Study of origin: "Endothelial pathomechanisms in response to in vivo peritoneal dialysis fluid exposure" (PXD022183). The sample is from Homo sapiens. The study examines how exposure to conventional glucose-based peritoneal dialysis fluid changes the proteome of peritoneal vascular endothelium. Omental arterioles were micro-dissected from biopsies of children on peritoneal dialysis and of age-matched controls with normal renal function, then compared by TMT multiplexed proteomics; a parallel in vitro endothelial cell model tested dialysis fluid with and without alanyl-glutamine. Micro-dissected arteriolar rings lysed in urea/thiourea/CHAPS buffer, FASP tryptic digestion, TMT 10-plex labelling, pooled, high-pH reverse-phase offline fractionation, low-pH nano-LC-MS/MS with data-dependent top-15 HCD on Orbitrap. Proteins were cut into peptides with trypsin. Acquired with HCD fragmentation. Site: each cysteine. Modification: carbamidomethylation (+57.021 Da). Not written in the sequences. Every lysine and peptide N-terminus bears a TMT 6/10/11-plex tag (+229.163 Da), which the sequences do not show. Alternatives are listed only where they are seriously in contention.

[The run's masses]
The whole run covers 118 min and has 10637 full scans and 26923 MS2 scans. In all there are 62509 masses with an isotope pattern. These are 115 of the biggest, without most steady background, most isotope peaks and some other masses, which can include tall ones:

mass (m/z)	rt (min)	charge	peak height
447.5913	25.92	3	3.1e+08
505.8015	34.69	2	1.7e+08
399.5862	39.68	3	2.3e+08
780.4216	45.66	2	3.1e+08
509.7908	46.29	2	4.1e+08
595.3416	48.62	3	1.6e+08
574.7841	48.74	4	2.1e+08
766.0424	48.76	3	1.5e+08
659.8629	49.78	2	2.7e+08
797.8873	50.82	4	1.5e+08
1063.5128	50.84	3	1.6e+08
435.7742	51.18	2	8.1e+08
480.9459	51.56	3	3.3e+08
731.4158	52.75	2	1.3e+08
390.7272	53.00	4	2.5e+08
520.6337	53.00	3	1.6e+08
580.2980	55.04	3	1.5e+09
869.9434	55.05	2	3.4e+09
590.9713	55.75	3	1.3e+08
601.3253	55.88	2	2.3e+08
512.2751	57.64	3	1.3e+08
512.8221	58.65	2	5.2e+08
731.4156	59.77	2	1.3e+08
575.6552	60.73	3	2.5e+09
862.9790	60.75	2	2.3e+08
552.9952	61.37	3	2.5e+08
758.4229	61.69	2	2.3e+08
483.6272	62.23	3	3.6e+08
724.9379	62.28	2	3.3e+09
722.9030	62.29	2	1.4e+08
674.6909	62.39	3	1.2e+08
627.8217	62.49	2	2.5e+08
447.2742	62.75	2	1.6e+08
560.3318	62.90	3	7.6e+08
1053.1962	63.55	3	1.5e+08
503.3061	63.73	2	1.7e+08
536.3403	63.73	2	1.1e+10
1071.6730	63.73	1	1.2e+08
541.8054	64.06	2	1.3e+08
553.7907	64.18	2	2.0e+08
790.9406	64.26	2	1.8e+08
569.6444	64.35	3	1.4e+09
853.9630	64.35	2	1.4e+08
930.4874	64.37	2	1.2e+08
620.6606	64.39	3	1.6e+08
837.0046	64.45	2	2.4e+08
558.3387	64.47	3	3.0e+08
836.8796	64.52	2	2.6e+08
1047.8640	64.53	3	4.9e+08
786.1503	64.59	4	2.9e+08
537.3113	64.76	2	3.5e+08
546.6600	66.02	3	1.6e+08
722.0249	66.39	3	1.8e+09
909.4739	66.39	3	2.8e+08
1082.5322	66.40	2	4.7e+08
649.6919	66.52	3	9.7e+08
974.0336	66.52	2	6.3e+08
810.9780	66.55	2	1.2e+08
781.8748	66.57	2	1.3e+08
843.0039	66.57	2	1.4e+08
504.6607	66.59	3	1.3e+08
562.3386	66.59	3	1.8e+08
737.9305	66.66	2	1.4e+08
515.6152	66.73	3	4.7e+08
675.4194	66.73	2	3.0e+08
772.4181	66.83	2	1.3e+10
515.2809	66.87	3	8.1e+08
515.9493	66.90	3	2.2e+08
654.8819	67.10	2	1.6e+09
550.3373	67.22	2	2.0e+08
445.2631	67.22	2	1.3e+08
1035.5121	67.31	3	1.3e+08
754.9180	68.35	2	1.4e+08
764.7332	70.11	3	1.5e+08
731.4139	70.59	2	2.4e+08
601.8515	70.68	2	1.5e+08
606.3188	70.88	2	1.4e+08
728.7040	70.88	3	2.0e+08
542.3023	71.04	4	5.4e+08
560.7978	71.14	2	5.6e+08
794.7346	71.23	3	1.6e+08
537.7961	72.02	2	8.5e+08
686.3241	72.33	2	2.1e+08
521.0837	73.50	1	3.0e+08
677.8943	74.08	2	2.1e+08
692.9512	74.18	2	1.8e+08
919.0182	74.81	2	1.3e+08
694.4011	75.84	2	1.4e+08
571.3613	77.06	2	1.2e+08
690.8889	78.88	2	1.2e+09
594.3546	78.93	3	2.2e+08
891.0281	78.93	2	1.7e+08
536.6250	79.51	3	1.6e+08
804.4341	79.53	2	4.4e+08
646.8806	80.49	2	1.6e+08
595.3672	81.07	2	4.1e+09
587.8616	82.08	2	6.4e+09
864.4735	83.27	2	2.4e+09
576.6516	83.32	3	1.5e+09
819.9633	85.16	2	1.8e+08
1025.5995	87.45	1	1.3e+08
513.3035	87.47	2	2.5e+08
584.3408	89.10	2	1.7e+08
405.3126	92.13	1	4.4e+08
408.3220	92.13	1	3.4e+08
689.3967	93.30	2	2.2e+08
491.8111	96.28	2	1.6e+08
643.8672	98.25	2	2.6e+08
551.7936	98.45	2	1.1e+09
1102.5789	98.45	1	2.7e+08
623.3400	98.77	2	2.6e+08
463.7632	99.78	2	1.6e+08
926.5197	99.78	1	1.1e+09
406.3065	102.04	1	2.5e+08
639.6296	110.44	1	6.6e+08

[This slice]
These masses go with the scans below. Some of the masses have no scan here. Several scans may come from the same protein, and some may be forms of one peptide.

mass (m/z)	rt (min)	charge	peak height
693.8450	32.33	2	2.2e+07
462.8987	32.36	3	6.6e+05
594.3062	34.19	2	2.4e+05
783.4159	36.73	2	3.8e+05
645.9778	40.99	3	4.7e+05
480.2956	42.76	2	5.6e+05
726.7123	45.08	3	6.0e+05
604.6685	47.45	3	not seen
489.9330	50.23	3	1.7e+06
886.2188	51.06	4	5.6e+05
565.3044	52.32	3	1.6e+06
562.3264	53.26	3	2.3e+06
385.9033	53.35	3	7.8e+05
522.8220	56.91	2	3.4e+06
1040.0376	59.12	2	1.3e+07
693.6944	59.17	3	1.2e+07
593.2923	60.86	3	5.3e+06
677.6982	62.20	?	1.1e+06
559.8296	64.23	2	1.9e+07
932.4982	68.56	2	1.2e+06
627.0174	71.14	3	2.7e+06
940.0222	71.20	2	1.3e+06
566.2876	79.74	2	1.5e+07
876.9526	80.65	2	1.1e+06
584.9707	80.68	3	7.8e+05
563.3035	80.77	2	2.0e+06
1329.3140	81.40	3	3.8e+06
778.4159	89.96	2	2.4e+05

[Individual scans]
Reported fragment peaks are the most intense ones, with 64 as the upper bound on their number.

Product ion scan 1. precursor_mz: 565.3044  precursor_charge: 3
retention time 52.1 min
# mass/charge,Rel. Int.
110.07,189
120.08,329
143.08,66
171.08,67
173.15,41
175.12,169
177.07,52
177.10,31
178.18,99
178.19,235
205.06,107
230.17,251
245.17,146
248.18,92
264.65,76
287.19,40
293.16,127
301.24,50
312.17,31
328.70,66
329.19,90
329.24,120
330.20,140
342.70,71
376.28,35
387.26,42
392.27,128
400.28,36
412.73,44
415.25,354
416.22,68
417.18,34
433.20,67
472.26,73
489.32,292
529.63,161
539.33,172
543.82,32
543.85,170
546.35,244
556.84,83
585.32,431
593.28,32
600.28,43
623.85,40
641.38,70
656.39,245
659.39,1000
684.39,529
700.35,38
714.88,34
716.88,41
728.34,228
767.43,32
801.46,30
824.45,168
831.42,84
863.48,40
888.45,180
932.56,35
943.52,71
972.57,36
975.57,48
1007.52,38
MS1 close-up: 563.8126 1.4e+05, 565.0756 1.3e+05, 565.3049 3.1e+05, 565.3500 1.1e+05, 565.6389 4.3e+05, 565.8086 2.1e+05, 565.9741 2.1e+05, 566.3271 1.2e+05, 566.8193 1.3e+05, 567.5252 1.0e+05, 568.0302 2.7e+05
Proposed sequence: GQP[+15.9949]GVM[+15.9949]GFP[+15.9949]GP[+15.9949]K
Chance of being right: 75%
Protein: Collagen alpha-1(III) chain (COL3A1, P02461) (or a close relative), if the peptide is right
Ion assignments:
659.39  y4
684.39  b5
585.32  b4
415.25  b2
120.08  F immonium
489.32  y2
230.17  cleaved tag
656.39  a5
546.35  y3
888.45  b7
824.45  b7-CH4SO
245.17  y2(2+)
330.20  y4(2+)
205.06  internal M[+15.9949]G
831.42  b6
641.38  y4-H2O
171.08  internal P[+15.9949]G
143.08  internal P[+15.9949]G-CO
177.07  internal M[+15.9949]G-CO
387.26  a2
863.48  y6
287.19  b1
376.28  y1
417.18  internal P[+15.9949]GVM[+15.9949]
767.43  b6-CH4SO

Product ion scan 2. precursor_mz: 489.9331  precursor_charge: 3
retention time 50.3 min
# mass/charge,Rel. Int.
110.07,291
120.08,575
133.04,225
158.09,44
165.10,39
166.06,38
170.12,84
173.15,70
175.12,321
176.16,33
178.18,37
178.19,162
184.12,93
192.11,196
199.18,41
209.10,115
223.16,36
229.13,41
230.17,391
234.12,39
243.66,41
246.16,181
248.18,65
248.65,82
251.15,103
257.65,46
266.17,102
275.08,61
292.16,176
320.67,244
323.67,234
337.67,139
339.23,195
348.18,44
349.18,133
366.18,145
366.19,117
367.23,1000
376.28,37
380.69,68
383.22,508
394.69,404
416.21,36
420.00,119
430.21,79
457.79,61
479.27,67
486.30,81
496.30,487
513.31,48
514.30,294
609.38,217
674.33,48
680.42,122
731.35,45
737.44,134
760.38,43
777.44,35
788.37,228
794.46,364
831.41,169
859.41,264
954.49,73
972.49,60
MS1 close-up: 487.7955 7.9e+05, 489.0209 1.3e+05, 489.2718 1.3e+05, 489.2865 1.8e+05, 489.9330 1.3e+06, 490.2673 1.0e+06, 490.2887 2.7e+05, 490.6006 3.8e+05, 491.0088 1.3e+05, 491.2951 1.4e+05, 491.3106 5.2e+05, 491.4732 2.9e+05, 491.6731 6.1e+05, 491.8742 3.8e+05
Proposed sequence: HFCGGALIHAR
Chance of being right: 99%
Protein: Azurocidin (AZU1, P20160)
Ion assignments:
367.23  b1
120.08  F immonium
383.22  y3
496.30  y4
394.69  b5(2+)
230.17  cleaved tag
794.46  y8
175.12  y1
514.30  b2
110.07  H immonium
859.41  b6
788.37  b5
133.04  C(cam) immonium
609.38  y5
192.11  y3(2+)
339.23  a1
246.16  y2
831.41  a6
366.18  b4(2+)
337.67  b3(2+)
737.44  y7
680.42  y6
366.19  y3-NH3
209.10  internal HA
251.15  internal IH
184.12  b1(2+)
248.65  y4(2+)
486.30  a2
430.21  b6(2+)
954.49  y9
479.27  y4-NH3
275.08  internal CGG
972.49  b7
674.33  b3
257.65  b2(2+)
731.35  b4
158.09  y1-NH3
760.38  a5
229.13  y2-NH3
223.16  internal IH-CO
777.44  y8-NH3

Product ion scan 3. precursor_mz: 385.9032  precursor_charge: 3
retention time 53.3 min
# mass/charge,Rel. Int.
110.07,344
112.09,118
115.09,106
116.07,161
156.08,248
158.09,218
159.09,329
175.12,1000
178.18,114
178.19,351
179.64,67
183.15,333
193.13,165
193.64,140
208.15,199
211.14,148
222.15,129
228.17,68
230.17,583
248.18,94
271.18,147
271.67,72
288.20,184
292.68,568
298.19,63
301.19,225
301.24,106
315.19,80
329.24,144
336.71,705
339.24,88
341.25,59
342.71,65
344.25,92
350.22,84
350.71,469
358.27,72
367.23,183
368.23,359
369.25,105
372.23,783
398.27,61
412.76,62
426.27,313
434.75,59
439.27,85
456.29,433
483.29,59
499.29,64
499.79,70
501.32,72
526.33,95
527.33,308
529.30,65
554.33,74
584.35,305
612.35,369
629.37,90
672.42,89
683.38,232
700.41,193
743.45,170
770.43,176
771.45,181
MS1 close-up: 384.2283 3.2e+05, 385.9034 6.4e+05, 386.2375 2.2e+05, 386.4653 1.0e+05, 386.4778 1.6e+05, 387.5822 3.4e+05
Proposed sequence: RGWAAPIR
Chance of being right: 99%
Protein: Haloacid dehalogenase-like hydrolase domain-containing 5 (HDHD5, Q9BXW7)
Ion assignments:
175.12  y1
230.17  cleaved tag
350.71  b4(2+)
456.29  y4
612.35  b3-NH3
368.23  y3-NH3
183.15  internal PI-CO
159.09  W immonium
426.27  b2-NH3
527.33  y5
683.38  b4-NH3
158.09  y1-NH3
700.41  b4
288.20  y2
771.45  b5
770.43  y7
743.45  a5
193.13  y3(2+)
211.14  internal PI
271.18  y2-NH3
193.64  b1(2+)
222.15  b2(2+)
112.09  R-NH3 immonium
629.37  b3
672.42  a4
439.27  y4-NH3
315.19  b3(2+)
434.75  b6(2+)

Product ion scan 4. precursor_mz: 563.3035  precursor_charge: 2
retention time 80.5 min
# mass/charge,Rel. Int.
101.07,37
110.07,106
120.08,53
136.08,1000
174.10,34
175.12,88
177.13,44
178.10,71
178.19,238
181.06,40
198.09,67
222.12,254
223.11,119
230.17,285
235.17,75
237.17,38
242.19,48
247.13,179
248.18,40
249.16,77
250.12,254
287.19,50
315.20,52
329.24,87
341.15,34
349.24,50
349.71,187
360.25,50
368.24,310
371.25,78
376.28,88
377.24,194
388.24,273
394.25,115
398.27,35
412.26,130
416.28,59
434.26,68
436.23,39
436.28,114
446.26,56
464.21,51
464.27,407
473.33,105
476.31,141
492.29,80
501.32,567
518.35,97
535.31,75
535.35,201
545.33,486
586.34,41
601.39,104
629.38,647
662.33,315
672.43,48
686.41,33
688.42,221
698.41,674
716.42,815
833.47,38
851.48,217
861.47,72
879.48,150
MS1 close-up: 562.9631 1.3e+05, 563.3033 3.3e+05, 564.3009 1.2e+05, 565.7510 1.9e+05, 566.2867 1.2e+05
Proposed sequence: GTLQSYLD
Chance of being right: 95%
Protein: Glycine amidinotransferase, mitochondrial (GATM, P50440)
Ion assignments:
136.08  Y immonium
716.42  b5
698.41  b5-H2O
629.38  b4
501.32  b3
230.17  cleaved tag
388.24  b2
688.42  a5
851.48  a6
247.13  y2
879.48  b6
473.33  a3
601.39  a4
861.47  b6-H2O
360.25  a2
287.19  b1
101.07  Q immonium

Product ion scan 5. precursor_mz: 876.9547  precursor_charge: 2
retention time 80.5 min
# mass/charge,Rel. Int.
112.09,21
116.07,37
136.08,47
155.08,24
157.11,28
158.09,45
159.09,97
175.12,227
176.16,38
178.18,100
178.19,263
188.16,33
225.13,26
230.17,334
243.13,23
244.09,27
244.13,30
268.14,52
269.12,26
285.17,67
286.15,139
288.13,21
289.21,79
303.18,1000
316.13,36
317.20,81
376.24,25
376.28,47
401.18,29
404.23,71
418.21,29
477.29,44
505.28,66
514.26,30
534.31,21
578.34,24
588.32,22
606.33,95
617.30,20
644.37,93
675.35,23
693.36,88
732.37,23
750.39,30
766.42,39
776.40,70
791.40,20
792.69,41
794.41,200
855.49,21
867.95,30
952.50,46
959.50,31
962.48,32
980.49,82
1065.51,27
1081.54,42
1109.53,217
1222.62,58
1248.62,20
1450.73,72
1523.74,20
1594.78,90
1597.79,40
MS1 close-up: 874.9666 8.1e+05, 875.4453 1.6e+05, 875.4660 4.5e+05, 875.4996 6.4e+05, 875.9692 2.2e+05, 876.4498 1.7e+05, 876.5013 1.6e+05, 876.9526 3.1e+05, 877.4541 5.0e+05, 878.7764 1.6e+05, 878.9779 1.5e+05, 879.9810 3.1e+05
Proposed sequence: SSTTSTWELLDQR
Chance of being right: 99%
Protein: Probable cysteine--tRNA ligase, mitochondrial (CARS2, Q9HA77)
Ion assignments:
303.18  y2
230.17  cleaved tag
175.12  y1
1109.53  b8
794.41  b6
286.15  y2-NH3
159.09  W immonium
606.33  b4
644.37  y5
693.36  b5
980.49  b7
317.20  b1
289.21  a1
1450.73  b11
404.23  b2
776.40  b6-H2O
285.17  y2-H2O
505.28  b3
1222.62  b9
952.50  a7
158.09  y1-NH3
477.29  a3
1081.54  a8
766.42  a6
316.13  internal WE
962.48  b7-H2O
959.50  y7
867.95  prec-H2O(2+)
514.26  y4-NH3
401.18  y3-NH3
418.21  y3
157.11  y1-H2O
244.09  internal DQ
376.24  a2
578.34  a4
675.35  b5-H2O
243.13  internal EL
588.32  b4-H2O
112.09  R-NH3 immonium
288.13  internal TW
1248.62  y10

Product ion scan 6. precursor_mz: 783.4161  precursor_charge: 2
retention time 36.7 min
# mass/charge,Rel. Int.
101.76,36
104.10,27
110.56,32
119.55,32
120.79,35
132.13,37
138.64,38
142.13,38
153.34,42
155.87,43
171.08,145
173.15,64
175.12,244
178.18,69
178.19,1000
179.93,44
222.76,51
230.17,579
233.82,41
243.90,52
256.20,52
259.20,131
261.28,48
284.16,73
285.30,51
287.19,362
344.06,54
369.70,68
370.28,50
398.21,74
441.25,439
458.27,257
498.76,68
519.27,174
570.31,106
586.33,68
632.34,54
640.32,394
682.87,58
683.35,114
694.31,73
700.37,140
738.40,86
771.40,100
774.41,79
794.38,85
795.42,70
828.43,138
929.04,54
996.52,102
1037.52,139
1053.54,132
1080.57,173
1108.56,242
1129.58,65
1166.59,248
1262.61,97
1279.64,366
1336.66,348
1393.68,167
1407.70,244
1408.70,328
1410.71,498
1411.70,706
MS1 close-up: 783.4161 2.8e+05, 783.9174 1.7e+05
Proposed sequence: GP[+15.9949]P[+15.9949]GPAGANGAP[+15.9949]GLR
Chance of being right: 75%
Protein: Collagen alpha-1(III) chain (COL3A1, P02461), if the peptide is right
Ion assignments:
230.17  cleaved tag
441.25  y4-NH3
640.32  y14(2+)
1279.64  y14
287.19  b1
458.27  y4
1166.59  y13
175.12  y1
1108.56  b11
1080.57  a11
171.08  internal P[+15.9949]G
700.37  y7
1037.52  b10
828.43  y9
1053.54  y12
259.20  a1
683.35  y7-NH3
570.31  b4
996.52  y11
771.40  y8
1262.61  y14-NH3
738.40  b6
774.41  prec-H2O(2+)
284.16  internal P[+15.9949]GL
795.42  b7
498.76  y11(2+)
586.33  y6

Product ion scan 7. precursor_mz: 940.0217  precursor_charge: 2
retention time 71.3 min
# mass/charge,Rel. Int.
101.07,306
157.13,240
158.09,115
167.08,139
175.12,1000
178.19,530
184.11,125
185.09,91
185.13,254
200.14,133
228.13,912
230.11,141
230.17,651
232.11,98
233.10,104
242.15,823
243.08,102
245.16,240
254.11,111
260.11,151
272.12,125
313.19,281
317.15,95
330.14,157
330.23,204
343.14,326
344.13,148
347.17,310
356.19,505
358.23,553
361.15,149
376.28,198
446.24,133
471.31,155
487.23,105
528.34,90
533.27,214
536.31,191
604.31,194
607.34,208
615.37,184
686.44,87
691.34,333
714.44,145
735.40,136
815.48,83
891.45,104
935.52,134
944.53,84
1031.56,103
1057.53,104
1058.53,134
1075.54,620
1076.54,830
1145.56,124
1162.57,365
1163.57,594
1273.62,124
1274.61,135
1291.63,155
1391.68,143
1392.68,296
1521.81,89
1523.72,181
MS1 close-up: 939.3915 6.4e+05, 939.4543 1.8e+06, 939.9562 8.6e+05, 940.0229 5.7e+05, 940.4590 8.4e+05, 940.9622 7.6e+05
Proposed sequence: QIGSVTESLQACK
Chance of being right: 70%
Other contenders: QIGSVTESIQACK - 30%
Mass alone cannot separate the I and L versions.
Protein: Alpha-enolase (ENO1, P06733) (or a close relative)
Ion assignments for the leading candidate:
230.17  cleaved tag
358.23  b1
101.07  Q immonium
607.34  y3
330.23  a1
376.28  y1
536.31  y2
615.37  b4
471.31  b2
714.44  b5
735.40  y4
935.52  y6
1031.56  b8
528.34  b3
1521.81  y12
686.44  a5
944.53  b7
815.48  b6

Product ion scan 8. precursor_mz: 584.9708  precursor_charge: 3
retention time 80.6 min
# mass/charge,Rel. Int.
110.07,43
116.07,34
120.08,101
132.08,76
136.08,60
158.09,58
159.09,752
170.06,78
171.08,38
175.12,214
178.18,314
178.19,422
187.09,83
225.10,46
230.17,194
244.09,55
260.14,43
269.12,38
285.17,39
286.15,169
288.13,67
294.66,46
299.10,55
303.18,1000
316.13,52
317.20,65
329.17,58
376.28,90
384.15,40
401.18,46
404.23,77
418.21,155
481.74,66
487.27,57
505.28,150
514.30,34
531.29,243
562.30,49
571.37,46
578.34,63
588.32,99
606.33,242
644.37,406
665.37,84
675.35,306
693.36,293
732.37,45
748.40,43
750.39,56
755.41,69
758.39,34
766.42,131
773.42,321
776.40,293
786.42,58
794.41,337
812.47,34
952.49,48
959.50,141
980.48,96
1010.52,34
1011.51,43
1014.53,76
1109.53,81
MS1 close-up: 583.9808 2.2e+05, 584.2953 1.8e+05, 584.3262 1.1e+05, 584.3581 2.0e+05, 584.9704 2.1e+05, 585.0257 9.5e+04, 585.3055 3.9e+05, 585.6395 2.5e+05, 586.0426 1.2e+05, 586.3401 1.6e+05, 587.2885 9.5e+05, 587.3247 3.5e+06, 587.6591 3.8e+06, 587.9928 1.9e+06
The same neutral mass as scan 5, at another charge and at about the same time. Shared peaks include that scan's b6, b7, b8, y1, y2, y3, y5 and y7.
Proposed sequence: SSTTSTWELLDQR
Chance of being right: 99%
Protein: Probable cysteine--tRNA ligase, mitochondrial (CARS2, Q9HA77)
Ion assignments:
303.18  y2
159.09  W immonium
644.37  y5
794.41  b6
773.42  y6
675.35  b5-H2O
776.40  b6-H2O
693.36  b5
531.29  y4
606.33  b4
175.12  y1
230.17  cleaved tag
286.15  y2-NH3
418.21  y3
505.28  b3
959.50  y7
766.42  a6
588.32  b4-H2O
980.48  b7
665.37  a5
1109.53  b8
404.23  b2
755.41  y6-H2O
288.13  internal TW
317.20  b1
578.34  a4
158.09  y1-NH3
487.27  b3-H2O
244.09  internal DQ
316.13  internal WE
952.49  a7
401.18  y3-NH3
260.14  internal TW-CO
285.17  y2-H2O

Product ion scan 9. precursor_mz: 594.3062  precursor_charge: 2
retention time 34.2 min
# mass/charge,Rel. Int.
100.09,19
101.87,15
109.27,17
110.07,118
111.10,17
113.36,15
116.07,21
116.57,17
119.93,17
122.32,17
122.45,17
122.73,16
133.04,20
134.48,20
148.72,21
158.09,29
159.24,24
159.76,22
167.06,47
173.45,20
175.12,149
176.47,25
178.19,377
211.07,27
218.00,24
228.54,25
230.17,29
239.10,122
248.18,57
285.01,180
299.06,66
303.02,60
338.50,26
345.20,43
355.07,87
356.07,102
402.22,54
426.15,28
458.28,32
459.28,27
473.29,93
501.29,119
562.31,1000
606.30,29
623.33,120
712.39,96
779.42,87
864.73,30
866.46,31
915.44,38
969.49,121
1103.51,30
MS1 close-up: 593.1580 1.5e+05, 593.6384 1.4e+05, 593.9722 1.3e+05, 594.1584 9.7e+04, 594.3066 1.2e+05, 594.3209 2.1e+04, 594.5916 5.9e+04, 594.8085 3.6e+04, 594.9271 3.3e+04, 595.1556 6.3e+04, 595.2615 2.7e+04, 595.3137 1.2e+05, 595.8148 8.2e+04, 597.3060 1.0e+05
Proposed sequence: DGVPGGPGM[+15.9949]R
Chance of being right: 99%
Protein: Collagen alpha-1(III) chain (COL3A1, P02461)
Ion assignments:
562.31  prec-CH4SO(2+)
175.12  y1
623.33  y7-CH4SO
501.29  b3
712.39  b6
473.29  a3
779.42  y9-CH4SO
402.22  b2
345.20  b1
866.46  b8
158.09  y1-NH3
230.17  cleaved tag

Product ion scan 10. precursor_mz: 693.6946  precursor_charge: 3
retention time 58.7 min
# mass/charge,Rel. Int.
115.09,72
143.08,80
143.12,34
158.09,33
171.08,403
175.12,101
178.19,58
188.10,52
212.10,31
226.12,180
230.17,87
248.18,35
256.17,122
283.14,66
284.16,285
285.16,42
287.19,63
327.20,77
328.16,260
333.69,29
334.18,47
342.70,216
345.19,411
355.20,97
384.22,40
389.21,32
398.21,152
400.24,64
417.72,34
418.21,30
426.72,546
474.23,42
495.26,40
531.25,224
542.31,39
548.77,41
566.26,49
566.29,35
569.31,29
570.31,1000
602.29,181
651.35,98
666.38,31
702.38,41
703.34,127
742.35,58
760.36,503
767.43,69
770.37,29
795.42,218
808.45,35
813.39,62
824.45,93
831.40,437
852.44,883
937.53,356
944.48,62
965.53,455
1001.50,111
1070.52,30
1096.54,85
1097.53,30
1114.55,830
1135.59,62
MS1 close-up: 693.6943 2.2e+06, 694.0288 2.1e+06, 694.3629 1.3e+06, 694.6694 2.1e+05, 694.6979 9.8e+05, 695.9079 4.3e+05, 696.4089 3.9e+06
Proposed sequence: GP[+15.9949]P[+15.9949]GPQGLP[+15.9949]GLAGTAGEP[+15.9949]GR
Chance of being right: 75%
Protein: Collagen alpha-1(III) chain (COL3A1, P02461), if the peptide is right
Ion assignments:
570.31  b4
852.44  b7
1114.55  y12
760.36  y8
965.53  b8
831.40  y9
345.19  y3
171.08  internal P[+15.9949]G
937.53  a8
284.16  internal GLP[+15.9949]
328.16  y3-NH3
531.25  y5
795.42  b6
602.29  y6
226.12  internal PQ
703.34  y7
1001.50  y11
175.12  y1
355.20  internal P[+15.9949]GLA
824.45  a7
230.17  cleaved tag
1096.54  y12-H2O
143.08  internal P[+15.9949]G-CO
767.43  a6
283.14  internal GPQ
400.24  b2
287.19  b1
944.48  y10
1135.59  b10
813.39  y9-H2O
742.35  y8-H2O
566.26  internal P[+15.9949]P[+15.9949]GPQG
474.23  y4
548.77  y12-H2O(2+)
542.31  a4
566.29  internal P[+15.9949]GPQGL
158.09  y1-NH3
1097.53  y12-NH3

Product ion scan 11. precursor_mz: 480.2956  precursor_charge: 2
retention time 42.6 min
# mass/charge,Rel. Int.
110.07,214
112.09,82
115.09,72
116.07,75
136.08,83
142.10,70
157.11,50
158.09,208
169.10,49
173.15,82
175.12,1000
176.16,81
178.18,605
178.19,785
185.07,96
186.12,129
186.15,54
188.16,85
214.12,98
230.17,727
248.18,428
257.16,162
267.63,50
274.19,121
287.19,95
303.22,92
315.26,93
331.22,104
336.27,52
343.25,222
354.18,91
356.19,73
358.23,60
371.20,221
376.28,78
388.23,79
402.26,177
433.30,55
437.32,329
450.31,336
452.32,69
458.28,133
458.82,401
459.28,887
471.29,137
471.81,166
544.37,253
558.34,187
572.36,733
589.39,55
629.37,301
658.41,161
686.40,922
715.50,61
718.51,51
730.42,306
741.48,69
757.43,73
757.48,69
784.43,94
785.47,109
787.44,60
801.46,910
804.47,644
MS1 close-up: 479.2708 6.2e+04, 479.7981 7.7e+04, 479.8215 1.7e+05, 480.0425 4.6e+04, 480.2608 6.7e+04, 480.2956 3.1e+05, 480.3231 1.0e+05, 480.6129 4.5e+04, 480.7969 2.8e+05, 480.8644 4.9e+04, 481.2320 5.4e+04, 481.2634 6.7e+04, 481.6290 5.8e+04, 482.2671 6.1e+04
Proposed sequence: TAGINVR
Chance of being right: 98%
Protein: T-complex protein 1 subunit delta (CCT4, P50991)
Ion assignments:
175.12  y1
686.40  b5
459.28  b3
572.36  b4
230.17  cleaved tag
629.37  y6
544.37  a4
371.20  y3-NH3
158.09  y1-NH3
558.34  y5
402.26  b2
257.16  y2-NH3
658.41  a5
471.29  prec-H2O(2+)
274.19  y2
785.47  b6
331.22  b1
303.22  a1
112.09  R-NH3 immonium
388.23  y3
356.19  internal AGIN
757.48  a6
157.11  y1-H2O

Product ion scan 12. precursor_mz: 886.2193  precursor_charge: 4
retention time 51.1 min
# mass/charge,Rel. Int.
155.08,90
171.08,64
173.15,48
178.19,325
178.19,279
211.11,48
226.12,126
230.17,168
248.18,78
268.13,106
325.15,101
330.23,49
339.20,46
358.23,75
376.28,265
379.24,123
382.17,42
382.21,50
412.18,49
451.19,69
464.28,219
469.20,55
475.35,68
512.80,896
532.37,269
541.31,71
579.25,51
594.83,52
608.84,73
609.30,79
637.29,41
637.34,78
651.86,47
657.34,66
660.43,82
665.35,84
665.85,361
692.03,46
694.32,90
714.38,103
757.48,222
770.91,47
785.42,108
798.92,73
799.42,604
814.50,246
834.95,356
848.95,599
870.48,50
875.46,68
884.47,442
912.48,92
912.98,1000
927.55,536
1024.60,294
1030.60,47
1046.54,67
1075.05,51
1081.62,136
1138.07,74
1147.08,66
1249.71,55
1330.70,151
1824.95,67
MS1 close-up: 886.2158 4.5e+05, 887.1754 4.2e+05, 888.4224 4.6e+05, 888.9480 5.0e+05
Proposed sequence: GAP[+15.9949]GEKGEGGP[+15.9949]P[+15.9949]GVAGPP[+15.9949]GGSGPAGPP[+15.9949]GPQGVK
Chance of being right: 65%
Protein: Collagen alpha-1(III) chain (COL3A1, P02461), if the peptide is right
Ion assignments:
912.98  b16(2+)
512.80  y8(2+)
799.42  b13(2+)
848.95  b14(2+)
927.55  y7
884.47  b15(2+)
1024.60  y8
532.37  y3
376.28  y1
814.50  y6
757.48  y5
464.28  y7(2+)
230.17  cleaved tag
1081.62  y9
226.12  internal PQ
379.24  y5(2+)
268.13  internal GPP[+15.9949]
714.38  b11(2+)
325.15  internal GPP[+15.9949]G
155.08  internal GP
660.43  y4
358.23  b2
1138.07  b22-H2O(2+)
541.31  y9(2+)
875.46  b15-H2O(2+)
475.35  y2
1046.54  b19(2+)
1824.95  b16
657.34  b5
1147.08  b22(2+)
171.08  internal P[+15.9949]G
1249.71  y11
469.20  internal PP[+15.9949]GGSG
1075.05  b20(2+)
382.21  internal PQGV
330.23  a2
412.18  internal PP[+15.9949]GGS
211.11  internal PP[+15.9949]
770.91  b12(2+)

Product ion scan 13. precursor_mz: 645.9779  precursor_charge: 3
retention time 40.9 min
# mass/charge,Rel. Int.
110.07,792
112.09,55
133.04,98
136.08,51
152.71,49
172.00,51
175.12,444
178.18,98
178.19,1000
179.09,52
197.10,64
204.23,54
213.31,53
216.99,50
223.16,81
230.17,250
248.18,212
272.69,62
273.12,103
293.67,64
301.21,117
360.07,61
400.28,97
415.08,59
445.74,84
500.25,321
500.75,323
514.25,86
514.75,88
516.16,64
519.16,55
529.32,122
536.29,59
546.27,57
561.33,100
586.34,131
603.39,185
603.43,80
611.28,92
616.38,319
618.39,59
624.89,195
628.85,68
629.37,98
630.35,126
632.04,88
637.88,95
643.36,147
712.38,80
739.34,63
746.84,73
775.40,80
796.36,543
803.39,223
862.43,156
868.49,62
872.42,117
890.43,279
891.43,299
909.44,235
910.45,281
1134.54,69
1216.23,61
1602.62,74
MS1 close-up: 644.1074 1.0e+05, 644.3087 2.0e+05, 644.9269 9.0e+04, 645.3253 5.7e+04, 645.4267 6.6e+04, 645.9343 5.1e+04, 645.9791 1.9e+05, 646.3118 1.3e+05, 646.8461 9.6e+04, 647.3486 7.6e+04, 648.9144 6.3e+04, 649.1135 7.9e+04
Proposed sequence: AVEGGCSHLGQSYADR
Chance of being right: 99%
Protein: Collagen alpha-1(III) chain (COL3A1, P02461)
Ion assignments:
110.07  H immonium
796.36  y7
175.12  y1
891.43  y8-H2O
890.43  b7
230.17  cleaved tag
909.44  y8
803.39  b6
862.43  a7
643.36  b5
586.34  b4
529.32  b3
872.42  b7-H2O
301.21  b1
273.12  y2-NH3
133.04  C(cam) immonium
400.28  b2
611.28  y5
514.75  y9-H2O(2+)
514.25  b8(2+)
775.40  a6
739.34  y6
112.09  R-NH3 immonium
136.08  Y immonium

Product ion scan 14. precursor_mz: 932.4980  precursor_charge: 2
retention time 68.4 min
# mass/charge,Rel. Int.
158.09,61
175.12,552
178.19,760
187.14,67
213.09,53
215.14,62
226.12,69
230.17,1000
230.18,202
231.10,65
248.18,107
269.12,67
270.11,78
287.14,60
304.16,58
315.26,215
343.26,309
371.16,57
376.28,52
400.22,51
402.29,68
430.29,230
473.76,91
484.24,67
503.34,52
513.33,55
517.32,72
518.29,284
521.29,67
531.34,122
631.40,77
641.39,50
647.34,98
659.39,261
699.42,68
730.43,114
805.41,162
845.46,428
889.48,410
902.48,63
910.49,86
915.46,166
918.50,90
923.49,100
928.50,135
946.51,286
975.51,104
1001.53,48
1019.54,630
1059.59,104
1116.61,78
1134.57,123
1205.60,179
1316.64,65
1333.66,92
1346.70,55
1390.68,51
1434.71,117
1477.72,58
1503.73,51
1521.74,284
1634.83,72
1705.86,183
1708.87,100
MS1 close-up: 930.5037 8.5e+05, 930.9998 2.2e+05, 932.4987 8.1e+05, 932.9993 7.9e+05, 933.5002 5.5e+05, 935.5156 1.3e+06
Proposed sequence: ISTQADTIGTETLER
Chance of being right: 99%
Protein: Hemoglobin subunit zeta (HBZ, P02008) (or a close relative)
Ion assignments:
230.17  cleaved tag
1019.54  y9
175.12  y1
845.46  b6
343.26  b1
946.51  b7
518.29  y4
1521.74  y14
659.39  b4
430.29  b2
315.26  a1
1205.60  y11
805.41  y7
928.50  b7-H2O
1134.57  y10
531.34  b3
1434.71  y13
730.43  b5
1059.59  b8
923.49  prec-H2O(2+)
647.34  y5
1333.66  y12
918.50  y8
1116.61  b9
631.40  a4
402.29  a2
187.14  internal TI-CO
1316.64  y12-NH3
231.10  internal TE
215.14  internal TI
158.09  y1-NH3
287.14  y2-NH3
304.16  y2
1346.70  b11
513.33  b3-H2O
213.09  internal TE-H2O
503.34  a3
400.22  y3-NH3
1503.73  y14-H2O
641.39  b4-H2O
1001.53  y9-H2O

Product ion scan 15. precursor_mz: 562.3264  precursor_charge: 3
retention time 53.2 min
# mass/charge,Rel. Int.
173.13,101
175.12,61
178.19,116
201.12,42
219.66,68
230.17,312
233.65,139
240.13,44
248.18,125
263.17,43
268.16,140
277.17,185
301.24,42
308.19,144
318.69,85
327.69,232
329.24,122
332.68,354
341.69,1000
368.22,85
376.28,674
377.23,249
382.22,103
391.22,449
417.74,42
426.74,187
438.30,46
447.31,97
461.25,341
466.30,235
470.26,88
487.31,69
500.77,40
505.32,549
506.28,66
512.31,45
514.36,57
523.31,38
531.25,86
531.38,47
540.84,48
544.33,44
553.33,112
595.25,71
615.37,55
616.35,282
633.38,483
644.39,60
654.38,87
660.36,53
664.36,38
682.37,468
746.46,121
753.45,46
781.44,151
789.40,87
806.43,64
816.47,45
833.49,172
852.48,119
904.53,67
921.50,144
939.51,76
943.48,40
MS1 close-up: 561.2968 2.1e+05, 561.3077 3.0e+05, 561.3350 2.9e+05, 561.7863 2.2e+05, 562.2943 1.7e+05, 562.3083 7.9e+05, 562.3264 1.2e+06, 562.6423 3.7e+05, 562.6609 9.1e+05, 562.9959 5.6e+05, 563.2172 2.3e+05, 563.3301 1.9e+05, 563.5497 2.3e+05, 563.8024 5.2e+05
Proposed sequence: VHSEVASLQEK
Chance of being right: 99%
Protein: Acyl-coenzyme A thioesterase 9, mitochondrial (ACOT9, Q9Y305)
Ion assignments:
341.69  b4(2+)
376.28  y1
505.32  y2
633.38  y3
682.37  b4
391.22  b5(2+)
332.68  b4-H2O(2+)
461.25  b7-H2O(2+)
230.17  cleaved tag
616.35  y3-NH3
466.30  b2
426.74  b6(2+)
277.17  b3(2+)
833.49  y5
781.44  b5
921.50  b7-H2O
308.19  y3-H2O(2+)
268.16  b3-H2O(2+)
233.65  b2(2+)
329.24  b1
746.46  y4
852.48  b6
553.33  b3
382.22  b5-H2O(2+)
173.13  internal SL-CO
470.26  b7(2+)
654.38  a4
939.51  b7
487.31  y2-H2O
904.53  y6
615.37  y3-H2O
438.30  a2
753.45  a5
816.47  y5-NH3
301.24  a1
417.74  b6-H2O(2+)
201.12  internal SL
664.36  b4-H2O

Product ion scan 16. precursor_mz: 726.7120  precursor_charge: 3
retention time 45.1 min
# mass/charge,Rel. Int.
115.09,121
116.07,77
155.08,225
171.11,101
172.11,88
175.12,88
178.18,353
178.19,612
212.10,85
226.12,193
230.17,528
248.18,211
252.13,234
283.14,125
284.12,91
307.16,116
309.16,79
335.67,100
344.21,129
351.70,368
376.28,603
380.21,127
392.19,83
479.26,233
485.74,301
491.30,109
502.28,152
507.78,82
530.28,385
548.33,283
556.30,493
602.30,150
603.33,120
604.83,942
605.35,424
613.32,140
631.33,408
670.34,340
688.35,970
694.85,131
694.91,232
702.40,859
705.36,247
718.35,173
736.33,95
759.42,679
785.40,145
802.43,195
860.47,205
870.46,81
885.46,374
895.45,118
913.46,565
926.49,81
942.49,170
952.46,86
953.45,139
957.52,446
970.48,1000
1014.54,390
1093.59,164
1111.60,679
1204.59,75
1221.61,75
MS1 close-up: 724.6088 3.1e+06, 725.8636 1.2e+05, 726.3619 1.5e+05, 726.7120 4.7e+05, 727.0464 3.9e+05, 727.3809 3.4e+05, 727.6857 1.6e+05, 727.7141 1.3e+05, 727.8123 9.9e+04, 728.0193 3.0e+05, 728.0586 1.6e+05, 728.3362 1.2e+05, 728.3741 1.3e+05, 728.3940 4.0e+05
Proposed sequence: NGETGPQGPPGPTGPGGDK
Chance of being right: 99%
Protein: Collagen alpha-1(III) chain (COL3A1, P02461)
Ion assignments:
970.48  b8
688.35  b5
604.83  y11(2+)
702.40  y5
759.42  y6
1111.60  y10
376.28  y1
913.46  b7
230.17  cleaved tag
556.30  y10(2+)
957.52  y8
605.35  y4
631.33  b4
1014.54  y9
530.28  b3
885.46  a7
351.70  y5(2+)
670.34  b5-H2O
548.33  y3
252.13  internal GPP
479.26  y8(2+)
155.08  internal GP
860.47  y7
226.12  internal PQ
942.49  a8
1093.59  y10-H2O
502.28  a3
785.40  b6
613.32  b4-H2O
953.45  b8-NH3
344.21  b1
380.21  y6(2+)
283.14  internal GPQ
603.33  a4
895.45  b7-H2O
491.30  y2
952.46  b8-H2O
212.10  internal GPG
507.78  y9(2+)
309.16  internal GPPG
1204.59  b11-NH3
1221.61  b11

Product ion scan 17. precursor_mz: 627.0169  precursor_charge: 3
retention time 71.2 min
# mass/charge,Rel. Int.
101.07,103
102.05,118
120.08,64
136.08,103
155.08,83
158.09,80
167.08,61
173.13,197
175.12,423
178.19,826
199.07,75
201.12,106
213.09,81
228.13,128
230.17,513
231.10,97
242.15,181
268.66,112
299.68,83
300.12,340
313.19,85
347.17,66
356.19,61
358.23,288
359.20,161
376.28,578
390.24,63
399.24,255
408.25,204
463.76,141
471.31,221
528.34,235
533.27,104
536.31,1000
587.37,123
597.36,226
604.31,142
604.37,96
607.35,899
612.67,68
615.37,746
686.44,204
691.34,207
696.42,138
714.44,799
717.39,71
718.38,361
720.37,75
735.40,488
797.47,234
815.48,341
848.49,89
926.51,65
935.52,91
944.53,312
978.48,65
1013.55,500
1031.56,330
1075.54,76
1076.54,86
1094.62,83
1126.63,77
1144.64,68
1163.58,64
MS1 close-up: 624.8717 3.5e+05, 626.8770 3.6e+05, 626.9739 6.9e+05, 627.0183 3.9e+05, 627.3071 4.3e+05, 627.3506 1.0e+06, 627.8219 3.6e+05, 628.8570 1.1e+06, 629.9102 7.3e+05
Proposed sequence: QIGSVTESLQACK
Chance of being right: 70%
Other contenders: QIGSVTESIQACK - 30%
Mass alone cannot separate the I and L versions.
Protein: Alpha-enolase (ENO1, P06733) (or a close relative)
Ion assignments for the leading candidate:
536.31  y2
607.35  y3
714.44  b5
615.37  b4
376.28  y1
230.17  cleaved tag
1013.55  b8-H2O
735.40  y4
718.38  y4-NH3
815.48  b6
1031.56  b8
944.53  b7
358.23  b1
528.34  b3
797.47  b6-H2O
597.36  b4-H2O
471.31  b2
686.44  a5
173.13  internal VT-CO
242.15  internal LQ
696.42  b5-H2O
587.37  a4
102.05  E immonium
268.66  y2(2+)
201.12  internal VT
101.07  Q immonium
231.10  internal TE
935.52  y6
848.49  y5
313.19  internal LQA
213.09  internal TE-H2O
1126.63  b9-H2O
717.39  y4-H2O
1144.64  b9
926.51  b7-H2O

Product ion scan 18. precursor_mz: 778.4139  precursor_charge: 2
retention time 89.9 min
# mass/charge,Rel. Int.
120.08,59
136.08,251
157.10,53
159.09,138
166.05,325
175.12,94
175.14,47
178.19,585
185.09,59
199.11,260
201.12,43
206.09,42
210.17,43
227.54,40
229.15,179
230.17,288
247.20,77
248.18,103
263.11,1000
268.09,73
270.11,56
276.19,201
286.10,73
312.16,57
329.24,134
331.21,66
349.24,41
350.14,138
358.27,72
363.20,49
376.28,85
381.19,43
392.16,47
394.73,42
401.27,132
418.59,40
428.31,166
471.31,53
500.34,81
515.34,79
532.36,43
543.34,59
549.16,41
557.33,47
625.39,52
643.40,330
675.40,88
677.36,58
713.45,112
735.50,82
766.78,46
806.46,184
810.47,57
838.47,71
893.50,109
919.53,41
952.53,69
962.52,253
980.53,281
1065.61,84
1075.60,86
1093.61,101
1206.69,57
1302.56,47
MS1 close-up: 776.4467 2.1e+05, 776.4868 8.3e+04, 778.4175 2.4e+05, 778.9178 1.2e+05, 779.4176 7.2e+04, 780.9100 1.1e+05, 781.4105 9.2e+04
Proposed sequence: VVSQYSSLLSPM[+15.9949]
Chance of being right: 98%
Protein: T-complex protein 1 subunit delta (CCT4, P50991)
Ion assignments:
263.11  y2
643.40  b4
166.05  y1
230.17  cleaved tag
980.53  b7
199.11  y2-CH4SO
962.52  b7-H2O
136.08  Y immonium
806.46  b5
428.31  b2
350.14  y3
329.24  b1
893.50  b6
1093.61  b8
1075.60  b8-H2O
1065.61  a8
515.34  b3
952.53  a7
185.09  internal SP
1206.69  b9
157.10  internal SP-CO
625.39  b4-H2O
201.12  internal SL

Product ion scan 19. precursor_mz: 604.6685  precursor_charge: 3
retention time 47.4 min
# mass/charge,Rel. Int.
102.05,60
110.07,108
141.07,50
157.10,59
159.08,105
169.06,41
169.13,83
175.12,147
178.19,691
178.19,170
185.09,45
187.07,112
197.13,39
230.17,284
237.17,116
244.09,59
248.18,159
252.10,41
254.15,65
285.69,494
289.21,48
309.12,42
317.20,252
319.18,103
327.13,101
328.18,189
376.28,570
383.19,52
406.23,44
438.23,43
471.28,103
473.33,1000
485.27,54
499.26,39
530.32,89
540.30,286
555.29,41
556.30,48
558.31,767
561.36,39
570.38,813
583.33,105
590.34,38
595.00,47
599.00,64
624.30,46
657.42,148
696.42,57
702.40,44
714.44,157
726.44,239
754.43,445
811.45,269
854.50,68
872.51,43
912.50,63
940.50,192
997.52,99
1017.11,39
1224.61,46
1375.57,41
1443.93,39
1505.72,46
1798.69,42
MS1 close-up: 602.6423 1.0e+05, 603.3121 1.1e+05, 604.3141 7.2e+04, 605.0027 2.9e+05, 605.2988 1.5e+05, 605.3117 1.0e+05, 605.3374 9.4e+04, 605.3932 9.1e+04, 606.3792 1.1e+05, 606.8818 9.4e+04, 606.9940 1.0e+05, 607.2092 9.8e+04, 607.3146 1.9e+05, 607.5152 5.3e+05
Proposed sequence: SPGSPVGEGTGSPPK
Chance of being right: 99%
Protein: Alpha-adducin (ADD1, P35611)
Ion assignments:
473.33  y2
570.38  y3
558.31  b4
376.28  y1
285.69  y3(2+)
754.43  b6
540.30  b4-H2O
230.17  cleaved tag
811.45  b7
317.20  b1
726.44  a6
940.50  b8
714.44  y5
657.42  y4
237.17  y2(2+)
187.07  internal GE
159.08  internal GT
471.28  b3
997.52  b9
530.32  a4
169.13  internal PV-CO
854.50  y7-H2O
254.15  internal PVG
599.00  prec-NH3(3+)
912.50  a8
102.05  E immonium
157.10  internal VG
244.09  internal GEG
696.42  y5-H2O
383.19  internal PVGE
141.07  internal GT-H2O
289.21  a1
1224.61  b12-H2O
185.09  internal SP
438.23  internal PGSPV
872.51  y7
169.06  internal GE-H2O
197.13  internal PV

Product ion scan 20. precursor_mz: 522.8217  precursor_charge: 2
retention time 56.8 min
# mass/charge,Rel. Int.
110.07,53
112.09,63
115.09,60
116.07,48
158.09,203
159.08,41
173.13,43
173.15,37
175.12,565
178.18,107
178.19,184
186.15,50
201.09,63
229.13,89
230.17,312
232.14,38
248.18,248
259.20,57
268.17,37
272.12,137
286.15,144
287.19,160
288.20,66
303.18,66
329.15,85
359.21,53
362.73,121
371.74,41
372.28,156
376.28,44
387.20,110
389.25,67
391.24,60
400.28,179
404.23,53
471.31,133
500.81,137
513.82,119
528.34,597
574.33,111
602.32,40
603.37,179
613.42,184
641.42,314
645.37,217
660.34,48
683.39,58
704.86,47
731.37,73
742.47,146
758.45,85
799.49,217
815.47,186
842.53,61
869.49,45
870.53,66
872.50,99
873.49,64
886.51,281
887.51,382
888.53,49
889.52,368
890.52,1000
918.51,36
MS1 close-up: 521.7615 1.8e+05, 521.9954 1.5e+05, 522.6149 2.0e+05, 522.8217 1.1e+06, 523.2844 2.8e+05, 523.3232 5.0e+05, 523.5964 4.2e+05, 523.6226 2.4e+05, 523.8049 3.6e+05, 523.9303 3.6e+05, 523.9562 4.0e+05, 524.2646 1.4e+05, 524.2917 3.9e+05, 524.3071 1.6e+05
Proposed sequence: GIAGITGAR
Chance of being right: 99%
Protein: Collagen alpha-1(III) chain (COL3A1, P02461)
Ion assignments:
528.34  b4
175.12  y1
641.42  b5
230.17  cleaved tag
645.37  y7
799.49  b7
158.09  y1-NH3
613.42  a5
400.28  b2
287.19  b1
372.28  a2
742.47  b6
286.15  y3-NH3
471.31  b3
513.82  prec-H2O(2+)
574.33  y6
387.20  y4-NH3
229.13  y2-NH3
758.45  y8
870.53  b8
303.18  y3
112.09  R-NH3 immonium
842.53  a8
259.20  a1
404.23  y4
159.08  internal TG

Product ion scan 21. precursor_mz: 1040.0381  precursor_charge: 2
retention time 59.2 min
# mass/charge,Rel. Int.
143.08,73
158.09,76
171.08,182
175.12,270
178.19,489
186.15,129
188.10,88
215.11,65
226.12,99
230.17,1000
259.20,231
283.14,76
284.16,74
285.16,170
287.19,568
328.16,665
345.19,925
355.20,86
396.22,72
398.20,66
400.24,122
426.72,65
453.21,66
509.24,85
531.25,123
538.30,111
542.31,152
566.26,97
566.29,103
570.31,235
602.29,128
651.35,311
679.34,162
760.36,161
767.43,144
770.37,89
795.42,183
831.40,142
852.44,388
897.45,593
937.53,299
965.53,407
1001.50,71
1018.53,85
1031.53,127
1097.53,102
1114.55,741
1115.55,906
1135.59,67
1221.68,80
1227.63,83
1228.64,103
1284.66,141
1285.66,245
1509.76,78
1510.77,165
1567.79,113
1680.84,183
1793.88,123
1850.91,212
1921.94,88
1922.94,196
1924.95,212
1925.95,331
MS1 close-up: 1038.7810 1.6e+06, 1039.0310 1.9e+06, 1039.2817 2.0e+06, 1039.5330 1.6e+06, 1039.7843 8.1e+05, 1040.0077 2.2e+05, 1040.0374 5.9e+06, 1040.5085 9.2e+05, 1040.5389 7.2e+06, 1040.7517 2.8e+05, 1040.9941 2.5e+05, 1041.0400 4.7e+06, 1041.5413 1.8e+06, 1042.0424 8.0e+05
Proposed sequence: GP[+15.9949]P[+15.9949]GPQGLP[+15.9949]GLAGTAGEP[+15.9949]GR
Chance of being right: 75%
Protein: Collagen alpha-1(III) chain (COL3A1, P02461), if the peptide is right
Ion assignments:
230.17  cleaved tag
345.19  y3
1115.55  y12 isotope
1114.55  y12
328.16  y3-NH3
287.19  b1
965.53  b8
852.44  b7
937.53  a8
175.12  y1
570.31  b4
259.20  a1
795.42  b6
171.08  internal P[+15.9949]G
760.36  y8
542.31  a4
767.43  a6
831.40  y9
1284.66  y14
602.29  y6
1031.53  prec-NH3(2+)
531.25  y5
400.24  b2
566.29  internal P[+15.9949]GPQGL
1228.64  y13 isotope
1097.53  y12-NH3
226.12  internal PQ
566.26  internal P[+15.9949]P[+15.9949]GPQG
355.20  internal P[+15.9949]GLA
509.24  internal P[+15.9949]P[+15.9949]GPQ
1227.63  y13
1509.76  y16
283.14  internal GPQ
158.09  y1-NH3
284.16  internal GLP[+15.9949]
143.08  internal P[+15.9949]G-CO
396.22  internal PQGL
1001.50  y11
1135.59  b10
453.21  internal P[+15.9949]GPQG
215.11  y2-NH3

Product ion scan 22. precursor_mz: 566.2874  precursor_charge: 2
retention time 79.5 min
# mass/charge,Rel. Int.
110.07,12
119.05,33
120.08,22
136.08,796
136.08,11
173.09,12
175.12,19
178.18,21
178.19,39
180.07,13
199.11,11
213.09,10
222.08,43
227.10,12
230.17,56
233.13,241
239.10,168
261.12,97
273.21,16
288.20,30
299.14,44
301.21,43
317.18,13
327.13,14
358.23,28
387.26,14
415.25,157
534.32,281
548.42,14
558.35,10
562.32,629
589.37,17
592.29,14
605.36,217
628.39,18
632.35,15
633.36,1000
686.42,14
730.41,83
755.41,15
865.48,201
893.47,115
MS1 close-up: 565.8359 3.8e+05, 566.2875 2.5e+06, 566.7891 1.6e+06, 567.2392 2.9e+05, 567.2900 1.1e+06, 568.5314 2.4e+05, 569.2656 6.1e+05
Proposed sequence: AGGFAPYYG
Chance of being right: 99%
Protein: Collagen alpha-1(III) chain (COL3A1, P02461)
Ion assignments:
633.36  b5
136.08  Y immonium
562.32  b4
534.32  a4
233.13  internal PY-CO
605.36  a5
865.48  a7
239.10  y2
415.25  b3
893.47  b7
261.12  internal PY
730.41  b6
230.17  cleaved tag
299.14  internal YY-CO
301.21  b1
358.23  b2
120.08  F immonium
273.21  a1
387.26  a3
327.13  internal YY

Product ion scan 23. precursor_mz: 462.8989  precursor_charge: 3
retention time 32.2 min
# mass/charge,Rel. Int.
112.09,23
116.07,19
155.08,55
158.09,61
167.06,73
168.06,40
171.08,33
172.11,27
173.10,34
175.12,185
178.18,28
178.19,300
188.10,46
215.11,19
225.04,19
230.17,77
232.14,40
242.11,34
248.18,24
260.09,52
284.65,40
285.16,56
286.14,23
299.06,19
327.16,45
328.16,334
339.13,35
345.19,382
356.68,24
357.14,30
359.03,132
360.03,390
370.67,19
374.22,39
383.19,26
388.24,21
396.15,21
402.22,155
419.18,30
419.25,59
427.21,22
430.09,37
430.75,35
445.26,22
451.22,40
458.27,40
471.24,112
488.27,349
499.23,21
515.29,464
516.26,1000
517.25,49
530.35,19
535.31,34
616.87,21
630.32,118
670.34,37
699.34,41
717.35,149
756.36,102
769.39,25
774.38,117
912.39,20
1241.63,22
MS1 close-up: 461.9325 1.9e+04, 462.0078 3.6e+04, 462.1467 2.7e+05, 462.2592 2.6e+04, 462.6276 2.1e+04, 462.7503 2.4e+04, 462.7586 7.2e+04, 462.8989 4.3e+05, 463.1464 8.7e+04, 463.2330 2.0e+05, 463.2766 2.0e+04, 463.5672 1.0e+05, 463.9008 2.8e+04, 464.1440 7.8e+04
Proposed sequence: DGNPGSDGLP[+15.9949]GR
Chance of being right: 90%
Protein: Collagen alpha-1(III) chain (COL3A1, P02461)
Ion assignments:
516.26  b3
515.29  y5
345.19  y3
488.27  a3
328.16  y3-NH3
175.12  y1
402.22  b2
717.35  y7
630.32  y6
774.38  y8
756.36  y8-H2O
230.17  cleaved tag
158.09  y1-NH3
155.08  internal PG
260.09  internal GSD
699.34  y7-H2O
458.27  y4
232.14  y2
374.22  a2
670.34  b5
242.11  internal PGS
173.10  y3(2+)
171.08  internal P[+15.9949]G
357.14  internal PGSD
286.14  internal DGL
112.09  R-NH3 immonium
427.21  y9-H2O(2+)
499.23  b3-NH3
912.39  b8-NH3
215.11  y2-NH3

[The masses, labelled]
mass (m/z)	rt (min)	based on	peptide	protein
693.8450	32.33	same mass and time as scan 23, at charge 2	DGNPGSDGLP[+15.9949]GR	COL3A1
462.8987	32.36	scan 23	DGNPGSDGLP[+15.9949]GR	COL3A1
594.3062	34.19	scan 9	DGVPGGPGM[+15.9949]R	COL3A1
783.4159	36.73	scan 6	GP[+15.9949]P[+15.9949]GPAGANGAP[+15.9949]GLR (uncertain)	COL3A1, if the peptide is right
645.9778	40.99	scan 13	AVEGGCSHLGQSYADR	COL3A1
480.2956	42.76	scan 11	TAGINVR	CCT4
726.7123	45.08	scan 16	NGETGPQGPPGPTGPGGDK	COL3A1
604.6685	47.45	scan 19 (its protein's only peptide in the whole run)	SPGSPVGEGTGSPPK	ADD1 (rests on one peptide)
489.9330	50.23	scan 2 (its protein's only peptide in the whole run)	HFCGGALIHAR	AZU1 (rests on one peptide)
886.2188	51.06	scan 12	GAP[+15.9949]GEKGEGGP[+15.9949]P[+15.9949]GVAGPP[+15.9949]GGSGPAGPP[+15.9949]GPQGVK (uncertain)	COL3A1, if the peptide is right
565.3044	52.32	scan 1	GQP[+15.9949]GVM[+15.9949]GFP[+15.9949]GP[+15.9949]K (uncertain)	COL3A1 (or a close relative), if the peptide is right
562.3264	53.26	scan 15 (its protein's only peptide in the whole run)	VHSEVASLQEK	ACOT9 (rests on one peptide)
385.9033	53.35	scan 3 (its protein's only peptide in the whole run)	RGWAAPIR	HDHD5 (rests on one peptide)
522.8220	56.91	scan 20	GIAGITGAR	COL3A1
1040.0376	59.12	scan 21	GP[+15.9949]P[+15.9949]GPQGLP[+15.9949]GLAGTAGEP[+15.9949]GR (uncertain)	COL3A1, if the peptide is right
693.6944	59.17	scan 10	GP[+15.9949]P[+15.9949]GPQGLP[+15.9949]GLAGTAGEP[+15.9949]GR (uncertain)	COL3A1, if the peptide is right
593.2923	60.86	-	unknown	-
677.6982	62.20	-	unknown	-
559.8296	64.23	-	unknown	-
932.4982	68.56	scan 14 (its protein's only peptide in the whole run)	ISTQADTIGTETLER	HBZ (or a close relative) (rests on one peptide)
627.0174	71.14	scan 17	QIGSVTESLQACK (I or L uncertain)	ENO1 (or a close relative)
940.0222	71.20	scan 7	QIGSVTESLQACK (I or L uncertain)	ENO1 (or a close relative)
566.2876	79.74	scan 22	AGGFAPYYG	COL3A1
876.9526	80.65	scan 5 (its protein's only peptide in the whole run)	SSTTSTWELLDQR	CARS2 (rests on one peptide)
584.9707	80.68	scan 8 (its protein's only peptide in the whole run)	SSTTSTWELLDQR	CARS2 (rests on one peptide)
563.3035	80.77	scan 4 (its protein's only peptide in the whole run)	GTLQSYLD	GATM (rests on one peptide)
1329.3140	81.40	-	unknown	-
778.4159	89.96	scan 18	VVSQYSSLLSPM[+15.9949]	CCT4

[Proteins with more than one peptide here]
- Scans 9, 13, 16, 20, 22 and 23: 6 peptides of Collagen alpha-1(III) chain (COL3A1, P02461). These scans cover residues 27-42, 527-536, 611-629, 948-956, 1013-1024 and 1213-1221 of its 1466 residues. Scans 1, 6, 10, 12 and 21 may belong here too.
- Scans 11 and 18: 2 peptides of T-complex protein 1 subunit delta (CCT4, P50991). These scans cover residues 175-186 and 490-496 of its 539 residues.